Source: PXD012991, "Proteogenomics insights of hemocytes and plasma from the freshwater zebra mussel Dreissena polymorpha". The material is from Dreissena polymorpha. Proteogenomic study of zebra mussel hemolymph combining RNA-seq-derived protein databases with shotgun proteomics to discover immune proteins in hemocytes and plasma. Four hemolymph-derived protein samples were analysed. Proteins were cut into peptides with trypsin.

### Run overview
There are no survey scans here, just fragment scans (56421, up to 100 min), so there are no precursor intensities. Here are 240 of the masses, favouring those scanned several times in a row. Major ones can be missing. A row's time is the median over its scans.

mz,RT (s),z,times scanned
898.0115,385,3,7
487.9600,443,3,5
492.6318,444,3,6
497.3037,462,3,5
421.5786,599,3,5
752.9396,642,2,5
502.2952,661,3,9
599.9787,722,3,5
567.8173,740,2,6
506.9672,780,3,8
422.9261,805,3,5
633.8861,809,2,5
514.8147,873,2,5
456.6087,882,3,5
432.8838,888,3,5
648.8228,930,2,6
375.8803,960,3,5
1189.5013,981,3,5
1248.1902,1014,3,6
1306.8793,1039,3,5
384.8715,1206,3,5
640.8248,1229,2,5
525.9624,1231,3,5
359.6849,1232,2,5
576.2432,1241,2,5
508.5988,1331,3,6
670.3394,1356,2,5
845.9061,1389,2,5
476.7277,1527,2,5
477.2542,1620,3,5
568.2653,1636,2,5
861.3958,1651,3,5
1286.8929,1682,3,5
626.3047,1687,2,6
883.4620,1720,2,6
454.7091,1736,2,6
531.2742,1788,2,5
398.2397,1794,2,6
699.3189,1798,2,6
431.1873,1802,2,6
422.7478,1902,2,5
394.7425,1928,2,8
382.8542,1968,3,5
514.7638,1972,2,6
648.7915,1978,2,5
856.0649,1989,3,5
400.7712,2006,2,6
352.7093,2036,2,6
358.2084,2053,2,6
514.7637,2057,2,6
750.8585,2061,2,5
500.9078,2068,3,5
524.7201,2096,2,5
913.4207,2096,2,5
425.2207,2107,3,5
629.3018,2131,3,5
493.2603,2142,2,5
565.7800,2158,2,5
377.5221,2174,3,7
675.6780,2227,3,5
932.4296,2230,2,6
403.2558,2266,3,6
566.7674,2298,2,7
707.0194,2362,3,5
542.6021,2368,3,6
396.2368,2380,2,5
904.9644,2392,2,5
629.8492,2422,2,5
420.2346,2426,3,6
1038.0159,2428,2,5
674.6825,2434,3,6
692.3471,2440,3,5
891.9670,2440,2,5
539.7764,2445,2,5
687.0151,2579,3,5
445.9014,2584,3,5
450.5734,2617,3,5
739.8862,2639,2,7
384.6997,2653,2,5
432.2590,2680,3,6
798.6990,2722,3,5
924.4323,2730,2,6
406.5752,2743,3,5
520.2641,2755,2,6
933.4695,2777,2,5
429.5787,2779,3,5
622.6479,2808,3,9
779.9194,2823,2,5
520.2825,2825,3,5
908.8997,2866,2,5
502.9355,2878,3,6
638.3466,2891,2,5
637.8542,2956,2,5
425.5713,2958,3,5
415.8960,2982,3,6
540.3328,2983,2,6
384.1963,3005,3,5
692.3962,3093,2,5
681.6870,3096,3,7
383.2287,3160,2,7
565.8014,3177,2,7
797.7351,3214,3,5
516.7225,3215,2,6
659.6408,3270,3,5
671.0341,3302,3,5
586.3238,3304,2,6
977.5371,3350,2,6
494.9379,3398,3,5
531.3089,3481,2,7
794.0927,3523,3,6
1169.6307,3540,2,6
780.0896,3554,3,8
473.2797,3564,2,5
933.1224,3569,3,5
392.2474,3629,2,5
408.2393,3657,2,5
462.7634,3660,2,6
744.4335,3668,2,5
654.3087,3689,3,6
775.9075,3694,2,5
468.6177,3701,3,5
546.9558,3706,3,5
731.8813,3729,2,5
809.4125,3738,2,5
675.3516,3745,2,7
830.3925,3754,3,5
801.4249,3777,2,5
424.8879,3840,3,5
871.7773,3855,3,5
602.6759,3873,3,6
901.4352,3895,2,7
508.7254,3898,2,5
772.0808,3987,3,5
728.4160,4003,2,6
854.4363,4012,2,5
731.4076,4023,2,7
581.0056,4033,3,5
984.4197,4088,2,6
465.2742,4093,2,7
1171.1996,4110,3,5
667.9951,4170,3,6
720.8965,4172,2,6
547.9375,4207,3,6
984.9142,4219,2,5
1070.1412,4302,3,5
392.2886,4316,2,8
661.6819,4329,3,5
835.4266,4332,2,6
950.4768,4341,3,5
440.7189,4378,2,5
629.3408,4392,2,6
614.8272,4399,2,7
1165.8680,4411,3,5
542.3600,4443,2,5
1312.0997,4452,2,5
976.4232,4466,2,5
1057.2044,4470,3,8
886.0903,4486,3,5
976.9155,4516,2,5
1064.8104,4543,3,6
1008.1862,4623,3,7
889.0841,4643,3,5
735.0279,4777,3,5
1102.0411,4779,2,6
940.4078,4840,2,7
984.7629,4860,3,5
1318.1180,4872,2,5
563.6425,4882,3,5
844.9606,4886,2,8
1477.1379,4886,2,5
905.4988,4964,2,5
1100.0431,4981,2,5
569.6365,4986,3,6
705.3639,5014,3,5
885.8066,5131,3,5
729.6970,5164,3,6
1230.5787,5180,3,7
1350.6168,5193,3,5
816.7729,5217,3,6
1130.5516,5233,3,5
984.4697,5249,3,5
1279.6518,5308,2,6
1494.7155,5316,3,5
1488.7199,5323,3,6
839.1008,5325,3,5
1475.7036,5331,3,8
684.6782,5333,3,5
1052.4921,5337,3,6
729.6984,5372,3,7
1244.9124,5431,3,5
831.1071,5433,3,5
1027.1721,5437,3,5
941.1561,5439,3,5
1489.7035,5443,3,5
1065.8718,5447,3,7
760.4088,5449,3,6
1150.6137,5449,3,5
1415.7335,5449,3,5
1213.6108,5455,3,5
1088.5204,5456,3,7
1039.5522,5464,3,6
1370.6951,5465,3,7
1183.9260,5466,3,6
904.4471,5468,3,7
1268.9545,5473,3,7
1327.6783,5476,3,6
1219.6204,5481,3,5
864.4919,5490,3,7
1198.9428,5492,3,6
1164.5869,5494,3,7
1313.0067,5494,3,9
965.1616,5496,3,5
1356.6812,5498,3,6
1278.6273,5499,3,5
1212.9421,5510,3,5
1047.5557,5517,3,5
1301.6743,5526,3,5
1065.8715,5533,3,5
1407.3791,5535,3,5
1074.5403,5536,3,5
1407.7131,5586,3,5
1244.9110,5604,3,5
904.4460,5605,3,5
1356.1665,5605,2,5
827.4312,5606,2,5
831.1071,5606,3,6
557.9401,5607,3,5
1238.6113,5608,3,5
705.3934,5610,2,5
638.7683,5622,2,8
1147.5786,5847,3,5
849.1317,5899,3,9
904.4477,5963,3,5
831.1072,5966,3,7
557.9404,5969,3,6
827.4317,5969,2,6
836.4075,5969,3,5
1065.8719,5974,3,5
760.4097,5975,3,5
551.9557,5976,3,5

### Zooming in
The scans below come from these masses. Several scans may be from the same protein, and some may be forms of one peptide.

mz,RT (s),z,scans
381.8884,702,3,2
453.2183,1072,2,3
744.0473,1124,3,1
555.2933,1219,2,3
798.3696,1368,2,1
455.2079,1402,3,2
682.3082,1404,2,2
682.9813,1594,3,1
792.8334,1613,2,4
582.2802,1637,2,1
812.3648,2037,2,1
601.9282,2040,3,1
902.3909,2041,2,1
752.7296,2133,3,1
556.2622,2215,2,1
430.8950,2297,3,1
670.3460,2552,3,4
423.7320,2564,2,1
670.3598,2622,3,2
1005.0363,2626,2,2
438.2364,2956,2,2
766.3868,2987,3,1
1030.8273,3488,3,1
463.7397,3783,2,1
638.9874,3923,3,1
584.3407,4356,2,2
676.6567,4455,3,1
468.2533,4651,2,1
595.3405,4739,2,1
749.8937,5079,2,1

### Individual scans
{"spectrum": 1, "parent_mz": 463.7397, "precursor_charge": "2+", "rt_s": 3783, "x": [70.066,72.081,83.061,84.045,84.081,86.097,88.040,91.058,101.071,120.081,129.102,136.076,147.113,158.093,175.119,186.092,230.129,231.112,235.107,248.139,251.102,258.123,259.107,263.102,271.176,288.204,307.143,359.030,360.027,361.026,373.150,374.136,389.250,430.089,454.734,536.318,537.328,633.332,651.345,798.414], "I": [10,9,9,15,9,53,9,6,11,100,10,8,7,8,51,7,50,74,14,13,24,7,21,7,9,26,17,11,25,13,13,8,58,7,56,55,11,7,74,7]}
Fragment annotation:
- y(1), 175.119
- y(2), 288.204
- y(3), 389.250
- y(4), 536.318
- y(5), 651.345
- y(6), 798.414
- y(1)-NH3, 158.093
- y(2)-NH3, 271.176
- y(5)-H2O, 633.332
- b(2)-H2O, 258.123
- b(2)-NH3, 259.107
- b(3)-H2O, 373.150
- b(3)-NH3, 374.136
- a(1), 101.071
- a(2), 248.139
- precursor-H2O^2, 454.734
- int. FD-CO, 235.107
- int. FD, 263.102
- immonium Q-NH3, 84.045
- immonium L/I, 86.097
- immonium D, 88.040
- immonium F, 120.081
First choice: QFDFTLR - 0.99

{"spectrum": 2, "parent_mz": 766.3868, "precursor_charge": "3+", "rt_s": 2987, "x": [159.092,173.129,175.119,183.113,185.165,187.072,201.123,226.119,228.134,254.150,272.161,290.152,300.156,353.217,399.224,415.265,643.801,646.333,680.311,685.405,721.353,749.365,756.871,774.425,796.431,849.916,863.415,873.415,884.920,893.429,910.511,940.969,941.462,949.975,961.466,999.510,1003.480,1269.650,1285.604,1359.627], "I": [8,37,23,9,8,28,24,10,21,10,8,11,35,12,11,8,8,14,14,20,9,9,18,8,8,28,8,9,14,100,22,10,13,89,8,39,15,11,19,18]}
Fragment annotation:
- y(1), 175.119
- y(9), 1003.480
- y(12), 1285.604
- y(13)^2, 721.353
- y(14)^2, 756.871
- y(15)^2, 849.916
- y(16)^2, 893.429
- y(17)^2, 949.975
- y(18)^2, 999.510
- b(2), 187.072
- b(3), 300.156
- b(4), 399.224
- y(16)-NH3^2, 884.920
- y(17)-H2O^2, 940.969
- y(17)-NH3^2, 941.462
- a(3), 272.161
- int. LS-CO, 173.129
- int. LS-H2O, 183.113
- int. LS, 201.123
- immonium W, 159.092
First choice: EGIVLSWARPGQGGYSHVNNR - 0.99

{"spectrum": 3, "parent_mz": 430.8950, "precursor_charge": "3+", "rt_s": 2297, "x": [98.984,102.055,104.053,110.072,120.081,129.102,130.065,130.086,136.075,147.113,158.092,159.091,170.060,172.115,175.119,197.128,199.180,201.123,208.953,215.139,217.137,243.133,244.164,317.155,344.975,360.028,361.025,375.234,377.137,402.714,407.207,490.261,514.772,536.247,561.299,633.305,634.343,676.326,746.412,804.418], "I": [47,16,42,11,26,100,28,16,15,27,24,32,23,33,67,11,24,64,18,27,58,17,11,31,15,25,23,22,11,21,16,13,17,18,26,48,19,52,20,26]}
Fragment annotation:
- y(1), 175.119
- y(3), 375.234
- y(4), 490.261
- y(5), 561.299
- y(6), 676.326
- y(7), 804.418
- y(7)^2, 402.714
- y(1)-NH3, 158.092
- y(9)-H2O^2, 514.772
- a(2), 217.137
- immonium E, 102.055
- immonium M, 104.053
First choice: MIEIKDADTVR - 0.99

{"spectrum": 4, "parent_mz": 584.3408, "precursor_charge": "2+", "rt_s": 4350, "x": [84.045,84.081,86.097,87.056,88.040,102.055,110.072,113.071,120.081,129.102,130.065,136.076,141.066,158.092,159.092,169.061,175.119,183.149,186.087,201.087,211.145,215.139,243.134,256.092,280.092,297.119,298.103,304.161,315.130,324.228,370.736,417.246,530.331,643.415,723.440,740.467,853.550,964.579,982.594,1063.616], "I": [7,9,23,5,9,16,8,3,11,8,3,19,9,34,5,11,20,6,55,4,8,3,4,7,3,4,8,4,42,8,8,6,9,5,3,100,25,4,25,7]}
Fragment annotation:
- y(1), 175.119
- y(2), 304.161
- y(3), 417.246
- y(4), 530.331
- y(5), 643.415
- y(6), 740.467
- y(6)^2, 370.736
- y(7), 853.550
- y(8), 982.594
- b(2), 186.087
- b(3), 315.130
- y(6)-NH3, 723.440
- y(8)-H2O, 964.579
- b(2)-NH3, 169.061
- b(3)-H2O, 297.119
- b(3)-NH3, 298.103
- a(1), 87.056
- a(2), 158.092
- int. LP-CO, 183.149
- int. AE, 201.087
- int. LP, 211.145
- int. EL-CO, 215.139
- int. EL, 243.134
- int. LPL, 324.228
- immonium E-H2O, 84.045
- immonium L/I, 86.097
- immonium E, 102.055
First choice: NAELPLLLER - 0.99

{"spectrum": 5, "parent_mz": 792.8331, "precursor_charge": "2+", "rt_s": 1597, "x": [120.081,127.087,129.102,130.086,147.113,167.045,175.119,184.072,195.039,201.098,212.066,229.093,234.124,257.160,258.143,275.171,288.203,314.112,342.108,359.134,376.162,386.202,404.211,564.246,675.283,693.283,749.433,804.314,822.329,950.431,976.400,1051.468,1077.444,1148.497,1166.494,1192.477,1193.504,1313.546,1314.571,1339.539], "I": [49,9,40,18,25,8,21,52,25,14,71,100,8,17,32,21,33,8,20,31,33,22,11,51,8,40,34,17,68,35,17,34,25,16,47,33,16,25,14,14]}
Fragment annotation: none
First choice: none found

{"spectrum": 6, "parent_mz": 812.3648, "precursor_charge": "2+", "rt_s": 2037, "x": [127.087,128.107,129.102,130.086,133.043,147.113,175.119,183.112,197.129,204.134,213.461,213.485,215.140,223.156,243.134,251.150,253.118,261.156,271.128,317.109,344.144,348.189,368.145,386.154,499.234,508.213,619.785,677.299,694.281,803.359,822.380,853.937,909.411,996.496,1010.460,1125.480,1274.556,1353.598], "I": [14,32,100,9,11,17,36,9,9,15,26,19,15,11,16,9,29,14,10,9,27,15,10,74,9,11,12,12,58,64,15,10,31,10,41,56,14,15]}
Fragment annotation:
- y(1), 147.113
- y(2), 204.134
- y(3), 261.156
- y(4), 348.189
- y(5), 508.213
- y(7), 694.281
- y(8), 822.380
- y(9), 909.411
- y(10), 1010.460
- y(11), 1125.480
- y(12)^2, 619.785
- y(13), 1353.598
- y(13)^2, 677.299
- b(2), 271.128
- b(3), 386.154
- b(4), 499.234
- y(1)-H2O, 129.102
- y(1)-NH3, 130.086
- b(2)-H2O, 253.118
- b(3)-H2O, 368.145
- a(1), 128.107
- a(2), 243.134
- precursor-H2O^2, 803.359
- int. DDL, 344.144
- immonium C(cam), 133.043
First choice: (ac)-LDDLDTSKGEC(cam)SGGK - 0.85; or something unlisted - 0.15

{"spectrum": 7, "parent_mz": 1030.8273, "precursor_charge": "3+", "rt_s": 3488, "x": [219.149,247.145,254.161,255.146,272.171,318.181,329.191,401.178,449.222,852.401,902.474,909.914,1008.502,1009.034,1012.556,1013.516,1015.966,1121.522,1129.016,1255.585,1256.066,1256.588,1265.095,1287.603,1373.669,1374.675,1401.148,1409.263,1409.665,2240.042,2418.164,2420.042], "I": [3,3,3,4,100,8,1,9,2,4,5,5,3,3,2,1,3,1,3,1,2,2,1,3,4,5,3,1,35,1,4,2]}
Fragment annotation:
- y(2), 272.171
- b(2), 247.145
- b(3), 318.181
- b(4), 449.222
- b(23), 2418.164
- b(26)^2, 1409.665
- y(2)-H2O, 254.161
- y(2)-NH3, 255.146
- y(23)-H2O^2, 1255.585
- y(23)-NH3^2, 1256.066
- b(24)-H2O^2, 1265.095
- b(26)-NH3^2, 1401.148
- a(2), 219.149
- int. DER, 401.178
First choice: FVAMLPEPDDRVSNNSLSVSSGDERDPR at M+1 - 0.60; or something unlisted - 0.40

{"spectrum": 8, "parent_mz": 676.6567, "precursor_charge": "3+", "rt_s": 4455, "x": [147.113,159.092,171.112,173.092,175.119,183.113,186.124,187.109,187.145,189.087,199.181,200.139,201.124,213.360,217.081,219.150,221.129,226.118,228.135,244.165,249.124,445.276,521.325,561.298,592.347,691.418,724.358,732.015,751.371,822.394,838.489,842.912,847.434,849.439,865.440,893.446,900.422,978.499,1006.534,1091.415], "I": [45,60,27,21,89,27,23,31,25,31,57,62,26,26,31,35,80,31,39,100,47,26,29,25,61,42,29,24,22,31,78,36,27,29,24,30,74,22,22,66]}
Fragment annotation:
- y(1), 147.113
- y(4), 445.276
- y(5), 592.347
- y(6), 691.418
- y(7), 838.489
- b(2), 217.081
- b(10), 1091.415
- y(2)-H2O, 200.139
- y(2)-NH3, 201.124
- a(2), 189.087
First choice: DTDKANTDDDVFVFNLAK - 0.90

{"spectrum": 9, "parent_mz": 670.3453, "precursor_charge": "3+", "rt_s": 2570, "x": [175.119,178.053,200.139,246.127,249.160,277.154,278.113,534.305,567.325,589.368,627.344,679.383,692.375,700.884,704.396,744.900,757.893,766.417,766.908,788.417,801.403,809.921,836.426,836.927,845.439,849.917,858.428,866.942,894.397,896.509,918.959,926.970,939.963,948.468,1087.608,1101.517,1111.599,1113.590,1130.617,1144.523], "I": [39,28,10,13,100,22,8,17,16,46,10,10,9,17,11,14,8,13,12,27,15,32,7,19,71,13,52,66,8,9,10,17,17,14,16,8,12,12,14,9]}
Fragment annotation: none
First choice: no peptide assigned

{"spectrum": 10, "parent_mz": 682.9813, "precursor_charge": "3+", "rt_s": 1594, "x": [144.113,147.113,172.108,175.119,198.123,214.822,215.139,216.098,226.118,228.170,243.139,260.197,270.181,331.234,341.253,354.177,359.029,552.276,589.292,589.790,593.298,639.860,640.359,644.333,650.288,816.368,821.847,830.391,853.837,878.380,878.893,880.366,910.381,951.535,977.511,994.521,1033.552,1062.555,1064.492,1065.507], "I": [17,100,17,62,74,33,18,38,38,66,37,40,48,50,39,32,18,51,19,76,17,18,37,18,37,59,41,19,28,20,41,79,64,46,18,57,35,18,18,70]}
Fragment annotation:
- y(1), 147.113
- y(2), 260.197
- y(3), 331.234
- y(5), 593.298
- y(8), 880.366
- y(15)^2, 853.837
- y(16)^2, 910.381
- b(2), 228.170
- b(3), 341.253
- y(8)-CH4SO, 816.368
- y(15)-CH4SO^2, 821.847
- y(16)-CH4SO^2, 878.380
First choice: VKLESQEDTHGDDM(ox)DALK - 0.90

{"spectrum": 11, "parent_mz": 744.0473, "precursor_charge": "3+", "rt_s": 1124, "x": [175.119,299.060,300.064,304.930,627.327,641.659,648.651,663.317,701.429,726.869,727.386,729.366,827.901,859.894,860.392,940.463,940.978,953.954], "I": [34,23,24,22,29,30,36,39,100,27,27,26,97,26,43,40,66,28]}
Fragment annotation: none
First choice: no reliable match

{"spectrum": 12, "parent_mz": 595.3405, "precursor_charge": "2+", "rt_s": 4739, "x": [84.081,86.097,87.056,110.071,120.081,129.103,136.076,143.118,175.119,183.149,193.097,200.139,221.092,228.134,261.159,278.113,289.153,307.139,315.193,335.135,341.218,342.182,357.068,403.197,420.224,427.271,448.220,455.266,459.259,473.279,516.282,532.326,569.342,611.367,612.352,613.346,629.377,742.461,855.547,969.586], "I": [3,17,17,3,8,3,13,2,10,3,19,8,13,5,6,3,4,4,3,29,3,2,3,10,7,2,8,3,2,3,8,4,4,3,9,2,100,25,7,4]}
Fragment annotation:
- y(1), 175.119
- y(4), 532.326
- y(5), 629.377
- y(5)^2, 315.193
- y(6), 742.461
- y(7), 855.547
- y(8), 969.586
- b(2), 221.092
- b(3), 335.135
- b(4), 448.220
- y(5)-NH3, 612.352
- a(2), 193.097
- a(3), 307.139
- a(4), 420.224
- int. NL-CO, 200.139
- int. NL, 228.134
- int. FI, 261.159
- int. YN, 278.113
- int. NLL, 341.218
- int. PPF, 342.182
- int. LPPF, 455.266
- immonium L/I, 86.097
- immonium N, 87.056
- immonium F, 120.081
- immonium Y, 136.076
First choice: GYNLLPPFIR - 0.99

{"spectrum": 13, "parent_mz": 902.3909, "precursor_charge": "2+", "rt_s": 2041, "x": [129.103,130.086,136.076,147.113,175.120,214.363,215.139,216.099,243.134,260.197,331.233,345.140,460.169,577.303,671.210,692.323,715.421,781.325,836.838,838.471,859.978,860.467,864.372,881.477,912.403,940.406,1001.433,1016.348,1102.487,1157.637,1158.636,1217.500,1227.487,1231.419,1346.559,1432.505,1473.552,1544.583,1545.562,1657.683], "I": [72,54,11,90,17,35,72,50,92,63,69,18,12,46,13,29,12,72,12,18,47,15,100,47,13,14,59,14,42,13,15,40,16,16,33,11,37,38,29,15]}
Relative to scan 10, this peptide measures about 243.15 Da lighter. Recurring here: scan 10's y(1), y(2) and y(3).
Fragment annotation:
- y(1), 147.113
- y(2), 260.197
- y(3), 331.233
- y(5), 577.303
- y(6), 692.323
- y(8), 864.372
- y(9), 1001.433
- y(10), 1102.487
- y(11), 1217.500
- y(12), 1346.559
- y(14)^2, 781.325
- b(2), 243.134
- b(8), 940.406
- b(11), 1227.487
- b(13), 1473.552
- b(14), 1544.583
- b(15), 1657.683
- y(1)-H2O, 129.103
- y(1)-NH3, 130.086
- y(15)-H2O^2, 836.838
- a(2), 215.139
- a(8), 912.403
- int. SQ, 216.099
- int. ESQ, 345.140
- int. SQED, 460.169
First choice: LESQEDTHGDDMDALK - 0.99

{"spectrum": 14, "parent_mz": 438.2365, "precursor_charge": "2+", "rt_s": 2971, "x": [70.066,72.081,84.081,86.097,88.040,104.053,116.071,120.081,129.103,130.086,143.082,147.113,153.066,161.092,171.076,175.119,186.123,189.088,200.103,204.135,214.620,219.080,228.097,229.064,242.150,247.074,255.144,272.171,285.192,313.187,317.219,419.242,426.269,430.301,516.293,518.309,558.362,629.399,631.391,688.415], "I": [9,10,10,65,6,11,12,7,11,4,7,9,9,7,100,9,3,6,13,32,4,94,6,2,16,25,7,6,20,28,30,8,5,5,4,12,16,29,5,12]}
Fragment annotation:
- y(1), 147.113
- y(2), 204.135
- y(3), 317.219
- y(4), 430.301
- y(6), 558.362
- y(7), 629.399
- b(2), 247.074
- y(1)-H2O, 129.103
- y(1)-NH3, 130.086
- y(2)-H2O, 186.123
- b(2)-H2O, 229.064
- a(1), 88.040
- a(2), 219.080
- int. AGA, 200.103
- int. GAI, 242.150
- int. AGAI, 313.187
- immonium K-NH3, 84.081
- immonium L/I, 86.097
- immonium M, 104.053
First choice: DMAGAIIGK - 0.99

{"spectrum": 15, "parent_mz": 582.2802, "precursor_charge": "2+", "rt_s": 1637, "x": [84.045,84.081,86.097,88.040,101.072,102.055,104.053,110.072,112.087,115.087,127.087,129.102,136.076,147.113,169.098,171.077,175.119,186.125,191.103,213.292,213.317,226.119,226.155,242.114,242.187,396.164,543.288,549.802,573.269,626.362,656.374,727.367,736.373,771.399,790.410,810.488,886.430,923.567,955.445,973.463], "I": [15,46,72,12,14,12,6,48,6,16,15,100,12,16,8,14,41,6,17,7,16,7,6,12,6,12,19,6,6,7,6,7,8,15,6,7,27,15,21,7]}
Fragment annotation:
- y(2), 191.103
- b(5), 543.288
- b(6), 656.374
- b(7), 771.399
- b(8), 886.430
- b(9), 973.463
- b(9)-H2O, 955.445
- precursor-H2O^2, 573.269
- immonium E-H2O, 84.045
- immonium L/I, 86.097
- immonium D, 88.040
- immonium E, 102.055
- immonium R-NH3, 112.087
First choice: LSRGEIDDSTA - 0.90

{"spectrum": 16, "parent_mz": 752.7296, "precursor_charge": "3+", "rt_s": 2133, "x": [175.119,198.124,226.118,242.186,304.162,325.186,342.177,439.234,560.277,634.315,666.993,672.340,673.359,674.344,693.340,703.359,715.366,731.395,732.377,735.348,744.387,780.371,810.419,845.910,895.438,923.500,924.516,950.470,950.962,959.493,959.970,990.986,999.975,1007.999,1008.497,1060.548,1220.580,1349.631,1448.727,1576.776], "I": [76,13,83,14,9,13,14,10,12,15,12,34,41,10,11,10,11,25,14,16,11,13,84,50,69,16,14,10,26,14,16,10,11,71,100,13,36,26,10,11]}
Fragment annotation:
- y(1), 175.119
- y(2), 304.162
- y(4), 560.277
- y(5), 673.359
- y(6), 810.419
- y(7), 923.500
- y(8), 1060.548
- y(9), 1220.580
- y(10), 1349.631
- y(11), 1448.727
- y(12), 1576.776
- y(13)^2, 845.910
- y(14)^2, 895.438
- y(16)^2, 1007.999
- b(2), 242.186
- y(12)-NH3^2, 780.371
- y(15)-H2O^2, 950.470
- y(15)-NH3^2, 950.962
- b(12)-NH3^2, 715.366
- int. PQ-CO, 198.124
- int. PQ, 226.118
- int. PQV, 325.186
- int. QVN, 342.177
- y(16)^2 iso1, 1008.497
First choice: IKPQVNQVEC(cam)HLHLQQER - 0.99

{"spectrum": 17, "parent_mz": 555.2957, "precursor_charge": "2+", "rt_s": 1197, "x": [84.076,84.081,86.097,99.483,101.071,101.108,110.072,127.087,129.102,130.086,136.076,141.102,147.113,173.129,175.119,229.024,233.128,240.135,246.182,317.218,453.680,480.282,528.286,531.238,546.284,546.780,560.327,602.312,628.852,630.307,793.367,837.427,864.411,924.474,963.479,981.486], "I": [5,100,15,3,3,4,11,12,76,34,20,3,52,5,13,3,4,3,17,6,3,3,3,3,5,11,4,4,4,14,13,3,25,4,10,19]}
Fragment annotation:
- y(1), 147.113
- y(2), 246.182
- y(3), 317.218
- y(4), 480.282
- y(7), 837.427
- y(8), 924.474
- y(9), 981.486
- b(5), 531.238
- b(6), 630.307
- b(7), 793.367
- b(8), 864.411
- b(9), 963.479
- y(1)-H2O, 129.102
- y(1)-NH3, 130.086
- a(1), 101.108
- a(6), 602.312
- precursor-H2O^2, 546.284
- precursor-NH3^2, 546.780
- immonium K-NH3, 84.081
- immonium Y, 136.076
First choice: KGSEEVYAVK - 0.99

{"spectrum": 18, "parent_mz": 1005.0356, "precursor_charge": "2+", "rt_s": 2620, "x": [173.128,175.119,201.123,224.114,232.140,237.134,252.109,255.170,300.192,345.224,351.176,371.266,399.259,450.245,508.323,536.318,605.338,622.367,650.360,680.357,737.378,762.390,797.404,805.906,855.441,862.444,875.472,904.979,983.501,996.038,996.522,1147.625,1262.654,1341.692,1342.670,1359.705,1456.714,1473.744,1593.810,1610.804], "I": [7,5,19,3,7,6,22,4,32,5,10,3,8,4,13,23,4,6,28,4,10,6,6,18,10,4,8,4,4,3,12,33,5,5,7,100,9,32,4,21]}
Fragment annotation:
- y(1), 175.119
- y(2), 232.140
- y(3), 345.224
- y(7), 762.390
- y(8), 875.472
- y(11), 1147.625
- y(12), 1262.654
- y(13), 1359.705
- y(13)^2, 680.357
- y(14), 1473.744
- y(14)^2, 737.378
- y(15), 1610.804
- y(15)^2, 805.906
- y(16)^2, 855.441
- y(17)^2, 904.979
- b(2), 201.123
- b(3), 300.192
- b(4), 399.259
- b(5), 536.318
- b(6), 650.360
- b(8), 862.444
- y(13)-H2O, 1341.692
- y(13)-NH3, 1342.670
- y(14)-NH3, 1456.714
- a(2), 173.128
- a(4), 371.266
- a(5), 508.323
- a(6), 622.367
- precursor-NH3^2, 996.522
- int. HN-CO, 224.114
- int. VH, 237.134
- int. HN, 252.109
- int. VHN, 351.176
- int. VVHN, 450.245
First choice: SIVVHNPDGSKLSC(cam)AVIGR - 0.98

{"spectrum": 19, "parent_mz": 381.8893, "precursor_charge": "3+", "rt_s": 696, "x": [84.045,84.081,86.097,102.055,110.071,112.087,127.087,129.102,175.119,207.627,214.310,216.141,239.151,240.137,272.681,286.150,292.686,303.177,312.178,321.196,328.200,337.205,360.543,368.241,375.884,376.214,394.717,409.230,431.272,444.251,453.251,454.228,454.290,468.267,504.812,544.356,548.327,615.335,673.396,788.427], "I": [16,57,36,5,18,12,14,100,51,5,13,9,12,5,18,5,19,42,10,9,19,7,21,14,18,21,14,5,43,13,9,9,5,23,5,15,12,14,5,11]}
Fragment annotation:
- y(1), 175.119
- y(2), 303.177
- y(3), 431.272
- y(3)^2, 216.141
- y(4), 544.356
- y(4)^2, 272.681
- y(5), 673.396
- y(5)^2, 337.205
- y(6), 788.427
- y(6)^2, 394.717
- y(7)^2, 444.251
- y(2)-NH3, 286.150
- y(3)-NH3^2, 207.627
- y(5)-H2O^2, 328.200
- b(2)-H2O, 239.151
- b(2)-NH3, 240.137
- b(4)-NH3, 454.228
- precursor-H2O^3, 375.884
- precursor-NH3^3, 376.214
- immonium E-H2O, 84.045
- immonium K-NH3, 84.081
- immonium L/I, 86.097
- immonium E, 102.055
- immonium R-NH3, 112.087
First choice: QKVDELKQR - 0.99

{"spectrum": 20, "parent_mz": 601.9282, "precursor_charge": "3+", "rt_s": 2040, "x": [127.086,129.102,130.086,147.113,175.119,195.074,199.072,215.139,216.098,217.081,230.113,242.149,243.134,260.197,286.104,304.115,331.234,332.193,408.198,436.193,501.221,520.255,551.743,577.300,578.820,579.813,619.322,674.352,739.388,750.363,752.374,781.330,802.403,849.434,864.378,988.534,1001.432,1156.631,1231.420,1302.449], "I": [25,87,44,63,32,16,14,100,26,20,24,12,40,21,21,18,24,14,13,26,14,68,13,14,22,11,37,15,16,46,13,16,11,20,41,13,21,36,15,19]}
Same neutral mass as scan 13, in a different charge state and at about the same time. Shared peaks include scan 13's b(2), y(1), y(2), y(3), y(5), y(8), y(9) and y(14)^2.
Fragment annotation:
- y(1), 147.113
- y(2), 260.197
- y(3), 331.234
- y(5), 577.300
- y(8), 864.378
- y(9), 1001.432
- y(9)^2, 501.221
- y(10)^2, 551.743
- y(14)^2, 781.330
- b(2), 243.134
- y(1)-H2O, 129.102
- y(1)-NH3, 130.086
- a(2), 215.139
First choice: LESQEDTHGDDMDALK - 0.99

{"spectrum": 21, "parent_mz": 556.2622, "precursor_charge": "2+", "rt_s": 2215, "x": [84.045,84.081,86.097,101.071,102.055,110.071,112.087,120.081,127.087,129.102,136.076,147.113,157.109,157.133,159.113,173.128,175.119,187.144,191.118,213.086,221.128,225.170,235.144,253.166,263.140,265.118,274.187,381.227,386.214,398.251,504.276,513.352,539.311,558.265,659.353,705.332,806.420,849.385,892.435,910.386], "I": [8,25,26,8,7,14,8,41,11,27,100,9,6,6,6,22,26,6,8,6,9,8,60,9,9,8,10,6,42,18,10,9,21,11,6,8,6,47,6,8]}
Fragment annotation:
- y(1), 175.119
- y(4), 386.214
- y(6), 558.265
- y(7), 705.332
- y(9), 849.385
- b(2), 263.140
- y(1)-H2O, 157.109
- a(2), 235.144
- immonium R-NH3, 112.087
- immonium F, 120.081
- immonium Y, 136.076
First choice: YVGSFGDGPGR - 0.99

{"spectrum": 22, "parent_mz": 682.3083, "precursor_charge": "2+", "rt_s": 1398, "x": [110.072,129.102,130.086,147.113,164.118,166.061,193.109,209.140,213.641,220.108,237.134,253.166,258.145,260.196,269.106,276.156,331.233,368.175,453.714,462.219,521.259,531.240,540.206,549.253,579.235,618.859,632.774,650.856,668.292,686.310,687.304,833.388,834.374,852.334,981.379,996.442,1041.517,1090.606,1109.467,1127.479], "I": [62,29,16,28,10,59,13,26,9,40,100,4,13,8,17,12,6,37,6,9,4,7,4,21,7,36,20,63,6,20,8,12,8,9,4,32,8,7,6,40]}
Fragment annotation:
- y(1), 147.113
- y(2), 276.156
- y(4), 462.219
- y(5), 549.253
- y(6), 686.310
- y(8), 996.442
- y(9), 1127.479
- y(10)^2, 632.774
- b(2), 237.134
- b(3), 368.175
- b(4), 531.240
- y(1)-H2O, 129.102
- y(1)-NH3, 130.086
- y(2)-H2O, 258.145
- y(9)-H2O, 1109.467
- a(2), 209.140
- int. HM, 269.106
- int. HMYF, 579.235
- immonium H, 110.072
First choice: VHMYFHSGEEK - 0.99

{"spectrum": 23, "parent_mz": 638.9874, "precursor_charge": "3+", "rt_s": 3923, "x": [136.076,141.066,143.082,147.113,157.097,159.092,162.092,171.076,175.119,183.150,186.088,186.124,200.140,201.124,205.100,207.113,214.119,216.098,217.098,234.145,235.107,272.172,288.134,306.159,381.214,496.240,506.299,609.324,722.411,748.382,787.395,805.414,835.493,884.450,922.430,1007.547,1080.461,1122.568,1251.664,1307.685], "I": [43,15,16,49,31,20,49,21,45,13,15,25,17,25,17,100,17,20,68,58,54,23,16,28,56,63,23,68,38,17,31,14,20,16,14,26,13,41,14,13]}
Fragment annotation:
- y(1), 147.113
- y(2), 234.145
- y(3), 381.214
- y(4), 496.240
- y(5), 609.324
- y(6), 722.411
- y(7), 835.493
- y(9), 1007.547
- y(10), 1122.568
- y(12), 1307.685
- y(14)^2, 748.382
- y(15)^2, 805.414
- y(17)^2, 884.450
- b(2), 235.107
- b(11), 1080.461
- b(2)-H2O, 217.098
- b(3)-H2O, 288.134
- a(2), 207.113
- int. AN, 186.088
- int. GK, 186.124
- int. NT, 216.098
First choice: FSANTSGKDGDLLLDFSK - 0.75; or something unlisted - 0.25

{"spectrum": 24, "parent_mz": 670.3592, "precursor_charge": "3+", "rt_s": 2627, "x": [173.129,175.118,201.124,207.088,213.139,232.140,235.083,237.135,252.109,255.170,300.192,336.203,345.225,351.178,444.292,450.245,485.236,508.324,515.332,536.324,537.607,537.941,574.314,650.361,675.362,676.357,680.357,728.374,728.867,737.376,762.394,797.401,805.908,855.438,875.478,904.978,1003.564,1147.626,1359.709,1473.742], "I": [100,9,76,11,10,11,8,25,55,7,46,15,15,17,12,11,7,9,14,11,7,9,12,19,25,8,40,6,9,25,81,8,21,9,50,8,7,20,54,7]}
Same neutral mass as scan 18, at another charge and at about the same time. Recurring here: that scan's y(11), y(13), y(13)^2, y(14), y(14)^2, y(15)^2, y(16)^2 and y(17)^2.
Fragment annotation:
- y(1), 175.118
- y(2), 232.140
- y(3), 345.225
- y(4), 444.292
- y(5), 515.332
- y(6), 675.362
- y(7), 762.394
- y(8), 875.478
- y(9), 1003.564
- y(11), 1147.626
- y(11)^2, 574.314
- y(13), 1359.709
- y(13)^2, 680.357
- y(14), 1473.742
- y(14)^2, 737.376
- y(15)^2, 805.908
- y(16)^2, 855.438
- y(17)^2, 904.978
- b(2), 201.124
- b(3), 300.192
- b(5), 536.324
- b(6), 650.361
- y(14)-H2O^2, 728.374
- y(14)-NH3^2, 728.867
- y(15)-NH3^2, 797.401
- a(2), 173.129
- a(5), 508.324
- int. VH, 237.135
- int. HN, 252.109
- int. VVH, 336.203
- int. VHN, 351.178
- int. VVHN, 450.245
- int. PDGSK, 485.236
First choice: SIVVHNPDGSKLSC(cam)AVIGR - 0.99

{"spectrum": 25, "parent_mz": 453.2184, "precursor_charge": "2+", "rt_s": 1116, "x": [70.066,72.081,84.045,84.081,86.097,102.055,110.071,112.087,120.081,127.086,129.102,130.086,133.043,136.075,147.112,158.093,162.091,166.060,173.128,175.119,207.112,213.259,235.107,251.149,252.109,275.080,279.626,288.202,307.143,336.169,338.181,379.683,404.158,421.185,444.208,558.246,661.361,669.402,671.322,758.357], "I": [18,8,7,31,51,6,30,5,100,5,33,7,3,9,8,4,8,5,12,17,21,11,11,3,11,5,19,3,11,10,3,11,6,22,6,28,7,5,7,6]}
Fragment annotation:
- y(1), 147.112
- y(2), 307.143
- y(3), 421.185
- y(4), 558.246
- y(4)^2, 279.626
- y(5), 671.322
- y(5)^2, 336.169
- y(6), 758.357
- y(6)^2, 379.683
- b(2), 235.107
- y(1)-H2O, 129.102
- y(1)-NH3, 130.086
- y(3)-NH3, 404.158
- a(2), 207.112
- precursor-H2O^2, 444.208
- int. IH, 251.149
- int. HN, 252.109
- int. NC(cam), 275.080
- int. SIH, 338.181
- immonium K-NH3, 84.081
- immonium L/I, 86.097
- immonium H, 110.071
- immonium F, 120.081
- immonium C(cam), 133.043
First choice: FSIHNC(cam)K - 0.99

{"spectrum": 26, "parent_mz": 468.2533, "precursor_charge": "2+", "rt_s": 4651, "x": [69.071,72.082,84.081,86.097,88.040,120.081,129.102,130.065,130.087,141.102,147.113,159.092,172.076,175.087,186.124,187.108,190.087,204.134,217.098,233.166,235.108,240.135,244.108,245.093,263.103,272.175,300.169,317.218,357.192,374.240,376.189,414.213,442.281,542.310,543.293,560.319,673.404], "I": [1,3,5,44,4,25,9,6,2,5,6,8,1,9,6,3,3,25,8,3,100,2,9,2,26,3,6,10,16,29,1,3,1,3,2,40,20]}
Fragment annotation:
- y(1), 147.113
- y(2), 204.134
- y(3), 317.218
- y(4), 374.240
- y(5), 560.319
- y(6), 673.404
- b(2), 263.103
- b(3), 376.189
- y(1)-H2O, 129.102
- y(1)-NH3, 130.087
- y(2)-H2O, 186.124
- y(2)-NH3, 187.108
- y(5)-NH3, 543.293
- b(2)-H2O, 245.093
- a(1), 88.040
- a(2), 235.108
- int. WG, 244.108
- int. IW-CO, 272.175
- int. IW, 300.169
- int. IWG, 357.192
- int. WGLG, 414.213
- immonium K-NH3, 84.081
- immonium L/I, 86.097
- immonium F, 120.081
- immonium W, 159.092
First choice: DFIWGLGK - 0.99

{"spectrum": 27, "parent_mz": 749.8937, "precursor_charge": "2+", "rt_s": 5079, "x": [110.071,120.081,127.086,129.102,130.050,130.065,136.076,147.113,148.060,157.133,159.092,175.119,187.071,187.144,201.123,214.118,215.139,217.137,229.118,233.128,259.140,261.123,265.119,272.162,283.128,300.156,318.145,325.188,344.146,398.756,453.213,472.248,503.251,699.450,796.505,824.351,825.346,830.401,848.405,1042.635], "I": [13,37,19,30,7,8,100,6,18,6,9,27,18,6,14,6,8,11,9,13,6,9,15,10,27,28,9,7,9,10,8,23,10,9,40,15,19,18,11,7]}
Fragment annotation:
- y(2), 283.128
- b(2), 259.140
- b(7), 848.405
- y(2)-H2O, 265.119
- b(7)-H2O, 830.401
- b(8)-H2O^2, 472.248
- int. SLA, 272.162
- int. PYLE, 503.251
- immonium Y, 136.076
First choice: K(carb)SPYLESLAAIYT - 0.40; or something unlisted - 0.60

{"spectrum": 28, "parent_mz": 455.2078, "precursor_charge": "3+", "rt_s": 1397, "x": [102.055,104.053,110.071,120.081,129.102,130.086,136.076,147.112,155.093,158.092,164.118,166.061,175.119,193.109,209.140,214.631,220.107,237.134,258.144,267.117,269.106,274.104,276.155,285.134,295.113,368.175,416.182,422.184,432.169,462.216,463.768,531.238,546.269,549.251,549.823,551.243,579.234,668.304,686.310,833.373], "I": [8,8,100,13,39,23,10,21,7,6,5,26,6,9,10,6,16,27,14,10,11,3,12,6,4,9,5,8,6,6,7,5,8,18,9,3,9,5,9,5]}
The same neutral mass as scan 22, in a different charge state and at about the same time. The peaks in common include that scan's b(2), b(3), b(4), y(1), y(2), y(4), y(5) and y(6).
Fragment annotation:
- y(1), 147.112
- y(2), 276.155
- y(4), 462.216
- y(5), 549.251
- y(6), 686.310
- y(7), 833.373
- y(10)^3, 422.184
- b(2), 237.134
- b(3), 368.175
- b(4), 531.238
- y(1)-H2O, 129.102
- y(1)-NH3, 130.086
- y(2)-H2O, 258.144
- y(6)-H2O, 668.304
- a(2), 209.140
- int. MY-CO, 267.117
- int. HM, 269.106
- int. SGE, 274.104
- int. FH, 285.134
- int. MY, 295.113
- int. HMY, 432.169
- int. HMYF, 579.234
- immonium E, 102.055
- immonium M, 104.053
- immonium H, 110.071
- immonium F, 120.081
- immonium Y, 136.076
First choice: VHMYFHSGEEK - 0.99

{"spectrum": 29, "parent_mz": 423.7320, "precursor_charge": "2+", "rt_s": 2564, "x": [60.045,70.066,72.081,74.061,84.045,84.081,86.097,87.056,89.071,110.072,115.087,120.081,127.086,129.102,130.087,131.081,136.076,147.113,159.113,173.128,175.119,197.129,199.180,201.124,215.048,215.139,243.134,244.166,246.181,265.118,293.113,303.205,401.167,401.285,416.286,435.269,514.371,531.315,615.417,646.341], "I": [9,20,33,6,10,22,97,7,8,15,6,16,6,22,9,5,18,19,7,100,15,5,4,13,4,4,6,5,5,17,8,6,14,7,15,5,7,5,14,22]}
Fragment annotation:
- y(1), 147.113
- y(2), 246.181
- y(3), 303.205
- y(4), 416.286
- y(5), 531.315
- y(6), 646.341
- b(2), 201.124
- y(1)-H2O, 129.102
- y(1)-NH3, 130.087
- a(1), 60.045
- a(2), 173.128
- int. DDLG, 401.167
- immonium V, 72.081
- immonium K-NH3, 84.081
- immonium L/I, 86.097
First choice: SLDDLGVK - 0.99

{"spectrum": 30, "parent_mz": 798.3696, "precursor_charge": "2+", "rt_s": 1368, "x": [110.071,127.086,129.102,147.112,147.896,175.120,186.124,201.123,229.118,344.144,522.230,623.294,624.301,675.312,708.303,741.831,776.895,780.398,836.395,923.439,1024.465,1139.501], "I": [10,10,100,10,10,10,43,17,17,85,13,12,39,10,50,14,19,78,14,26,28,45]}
Fragment annotation:
- y(1), 147.112
- y(5), 522.230
- y(7), 708.303
- y(8), 836.395
- y(9), 923.439
- y(10), 1024.465
- y(11), 1139.501
- y(14)^2, 741.831
- b(2), 229.118
- b(3), 344.144
- y(1)-H2O, 129.102
- y(2)-H2O, 186.124
- y(13)-H2O^2, 675.312
- a(2), 201.123
First choice: LDDLDTSKGEC(pam)SGGK - 0.70; or something unlisted - 0.30

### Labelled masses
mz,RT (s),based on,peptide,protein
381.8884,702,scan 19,QKVDELKQR,Superoxide dismutase copper/zinc binding domain-containing protein (A0A9D4JL19)
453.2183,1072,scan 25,FSIHNC(cam)K,Protein kinase C (A0A9D4L651)
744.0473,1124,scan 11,unknown,-
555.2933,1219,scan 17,KGSEEVYAVK,Protein kinase C (A0A9D4L651)
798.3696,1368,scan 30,LDDLDTSKGEC(pam)SGGK (uncertain),"Superoxide dismutase copper/zinc binding domain-containing protein (A0A9D4JL19), if the peptide is right"
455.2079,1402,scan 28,VHMYFHSGEEK,Superoxide dismutase copper/zinc binding domain-containing protein (A0A9D4JL19)
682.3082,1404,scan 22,VHMYFHSGEEK,Superoxide dismutase copper/zinc binding domain-containing protein (A0A9D4JL19)
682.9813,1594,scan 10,VKLESQEDTHGDDM(ox)DALK,Superoxide dismutase copper/zinc binding domain-containing protein (A0A9D4JL19)
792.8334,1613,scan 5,unknown,-
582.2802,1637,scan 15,LSRGEIDDSTA,Epidermal growth factor receptor substrate 15-like 1 (A0A9D4L0Z7)
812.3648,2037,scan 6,(ac)-LDDLDTSKGEC(cam)SGGK,Superoxide dismutase copper/zinc binding domain-containing protein (A0A9D4JL19)
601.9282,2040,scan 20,LESQEDTHGDDMDALK,Superoxide dismutase copper/zinc binding domain-containing protein (A0A9D4JL19)
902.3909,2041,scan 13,LESQEDTHGDDMDALK,Superoxide dismutase copper/zinc binding domain-containing protein (A0A9D4JL19)
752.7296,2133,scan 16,IKPQVNQVEC(cam)HLHLQQER,NADP-dependent oxidoreductase domain-containing protein (A0A9D4S3C2)
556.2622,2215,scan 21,YVGSFGDGPGR,Uncharacterized protein (A0A9D4K7M1)
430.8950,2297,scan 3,MIEIKDADTVR,Uncharacterized protein (A0A9D4JPN1)
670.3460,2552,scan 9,unknown,-
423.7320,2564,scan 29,SLDDLGVK,NADP-dependent oxidoreductase domain-containing protein (A0A9D4S3C2)
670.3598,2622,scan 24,SIVVHNPDGSKLSC(cam)AVIGR,Superoxide dismutase copper/zinc binding domain-containing protein (A0A9D4JL19)
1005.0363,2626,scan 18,SIVVHNPDGSKLSC(cam)AVIGR,Superoxide dismutase copper/zinc binding domain-containing protein (A0A9D4JL19)
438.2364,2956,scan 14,DMAGAIIGK,K Homology domain-containing protein (A0A9D4QTD2)
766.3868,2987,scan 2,EGIVLSWARPGQGGYSHVNNR,Uncharacterized protein (A0A9D4K7M1)
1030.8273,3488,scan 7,FVAMLPEPDDRVSNNSLSVSSGDERDPR at M+1 (uncertain),"Protein kinase C (A0A9D4L651), if the peptide is right"
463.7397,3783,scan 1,QFDFTLR,NADP-dependent oxidoreductase domain-containing protein (A0A9D4S3C2)
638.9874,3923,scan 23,FSANTSGKDGDLLLDFSK (uncertain),-
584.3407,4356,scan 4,NAELPLLLER,Nicotinamide phosphoribosyltransferase (A0A9D4H6T9)
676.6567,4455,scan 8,DTDKANTDDDVFVFNLAK,Uncharacterized protein (A0A9D4JPN1)
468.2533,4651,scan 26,DFIWGLGK,Protein kinase C (A0A9D4L651)
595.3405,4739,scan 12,GYNLLPPFIR,Nicotinamide phosphoribosyltransferase (A0A9D4H6T9)
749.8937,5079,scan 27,K(carb)SPYLESLAAIYT (only a guess),"Uncharacterized protein (A0A9D4K7M1), if the peptide is right"

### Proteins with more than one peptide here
- Scans 1, 16 and 29: 3 peptides of NADP-dependent oxidoreductase domain-containing protein (DPMN_014309, A0A9D4S3C2). These scans cover residues 4-10, 100-107 and 180-197 of its 322 residues.
- Scans 2 and 21: 2 peptides of Uncharacterized protein (DPMN_107826, A0A9D4K7M1). These scans cover residues 45-55 and 131-151 of its 206 residues. Scan 27 may belong here too.
- Scans 3 and 8: 2 peptides of Uncharacterized protein (DPMN_119745, A0A9D4JPN1). These scans cover residues 226-236 and 358-375 of its 416 residues.
- Scans 4 and 12: 2 peptides of Nicotinamide phosphoribosyltransferase (DPMN_130006, A0A9D4H6T9). These scans cover residues 336-345 and 472-481 of its 484 residues.
- Scans 6, 10, 13, 18, 19, 20, 22, 24 and 28: 6 peptides of Superoxide dismutase copper/zinc binding domain-containing protein (DPMN_117744, A0A9D4JL19). These scans cover residues 36-88 and 223-241 of its 268 residues. Scan 30 may belong here too.
- Scans 17, 25 and 26: 3 peptides of Protein kinase C (DPMN_093757, A0A9D4L651). These scans cover residues 187-194, 245-251 and 406-415 of its 729 residues. Scan 7 may belong here too.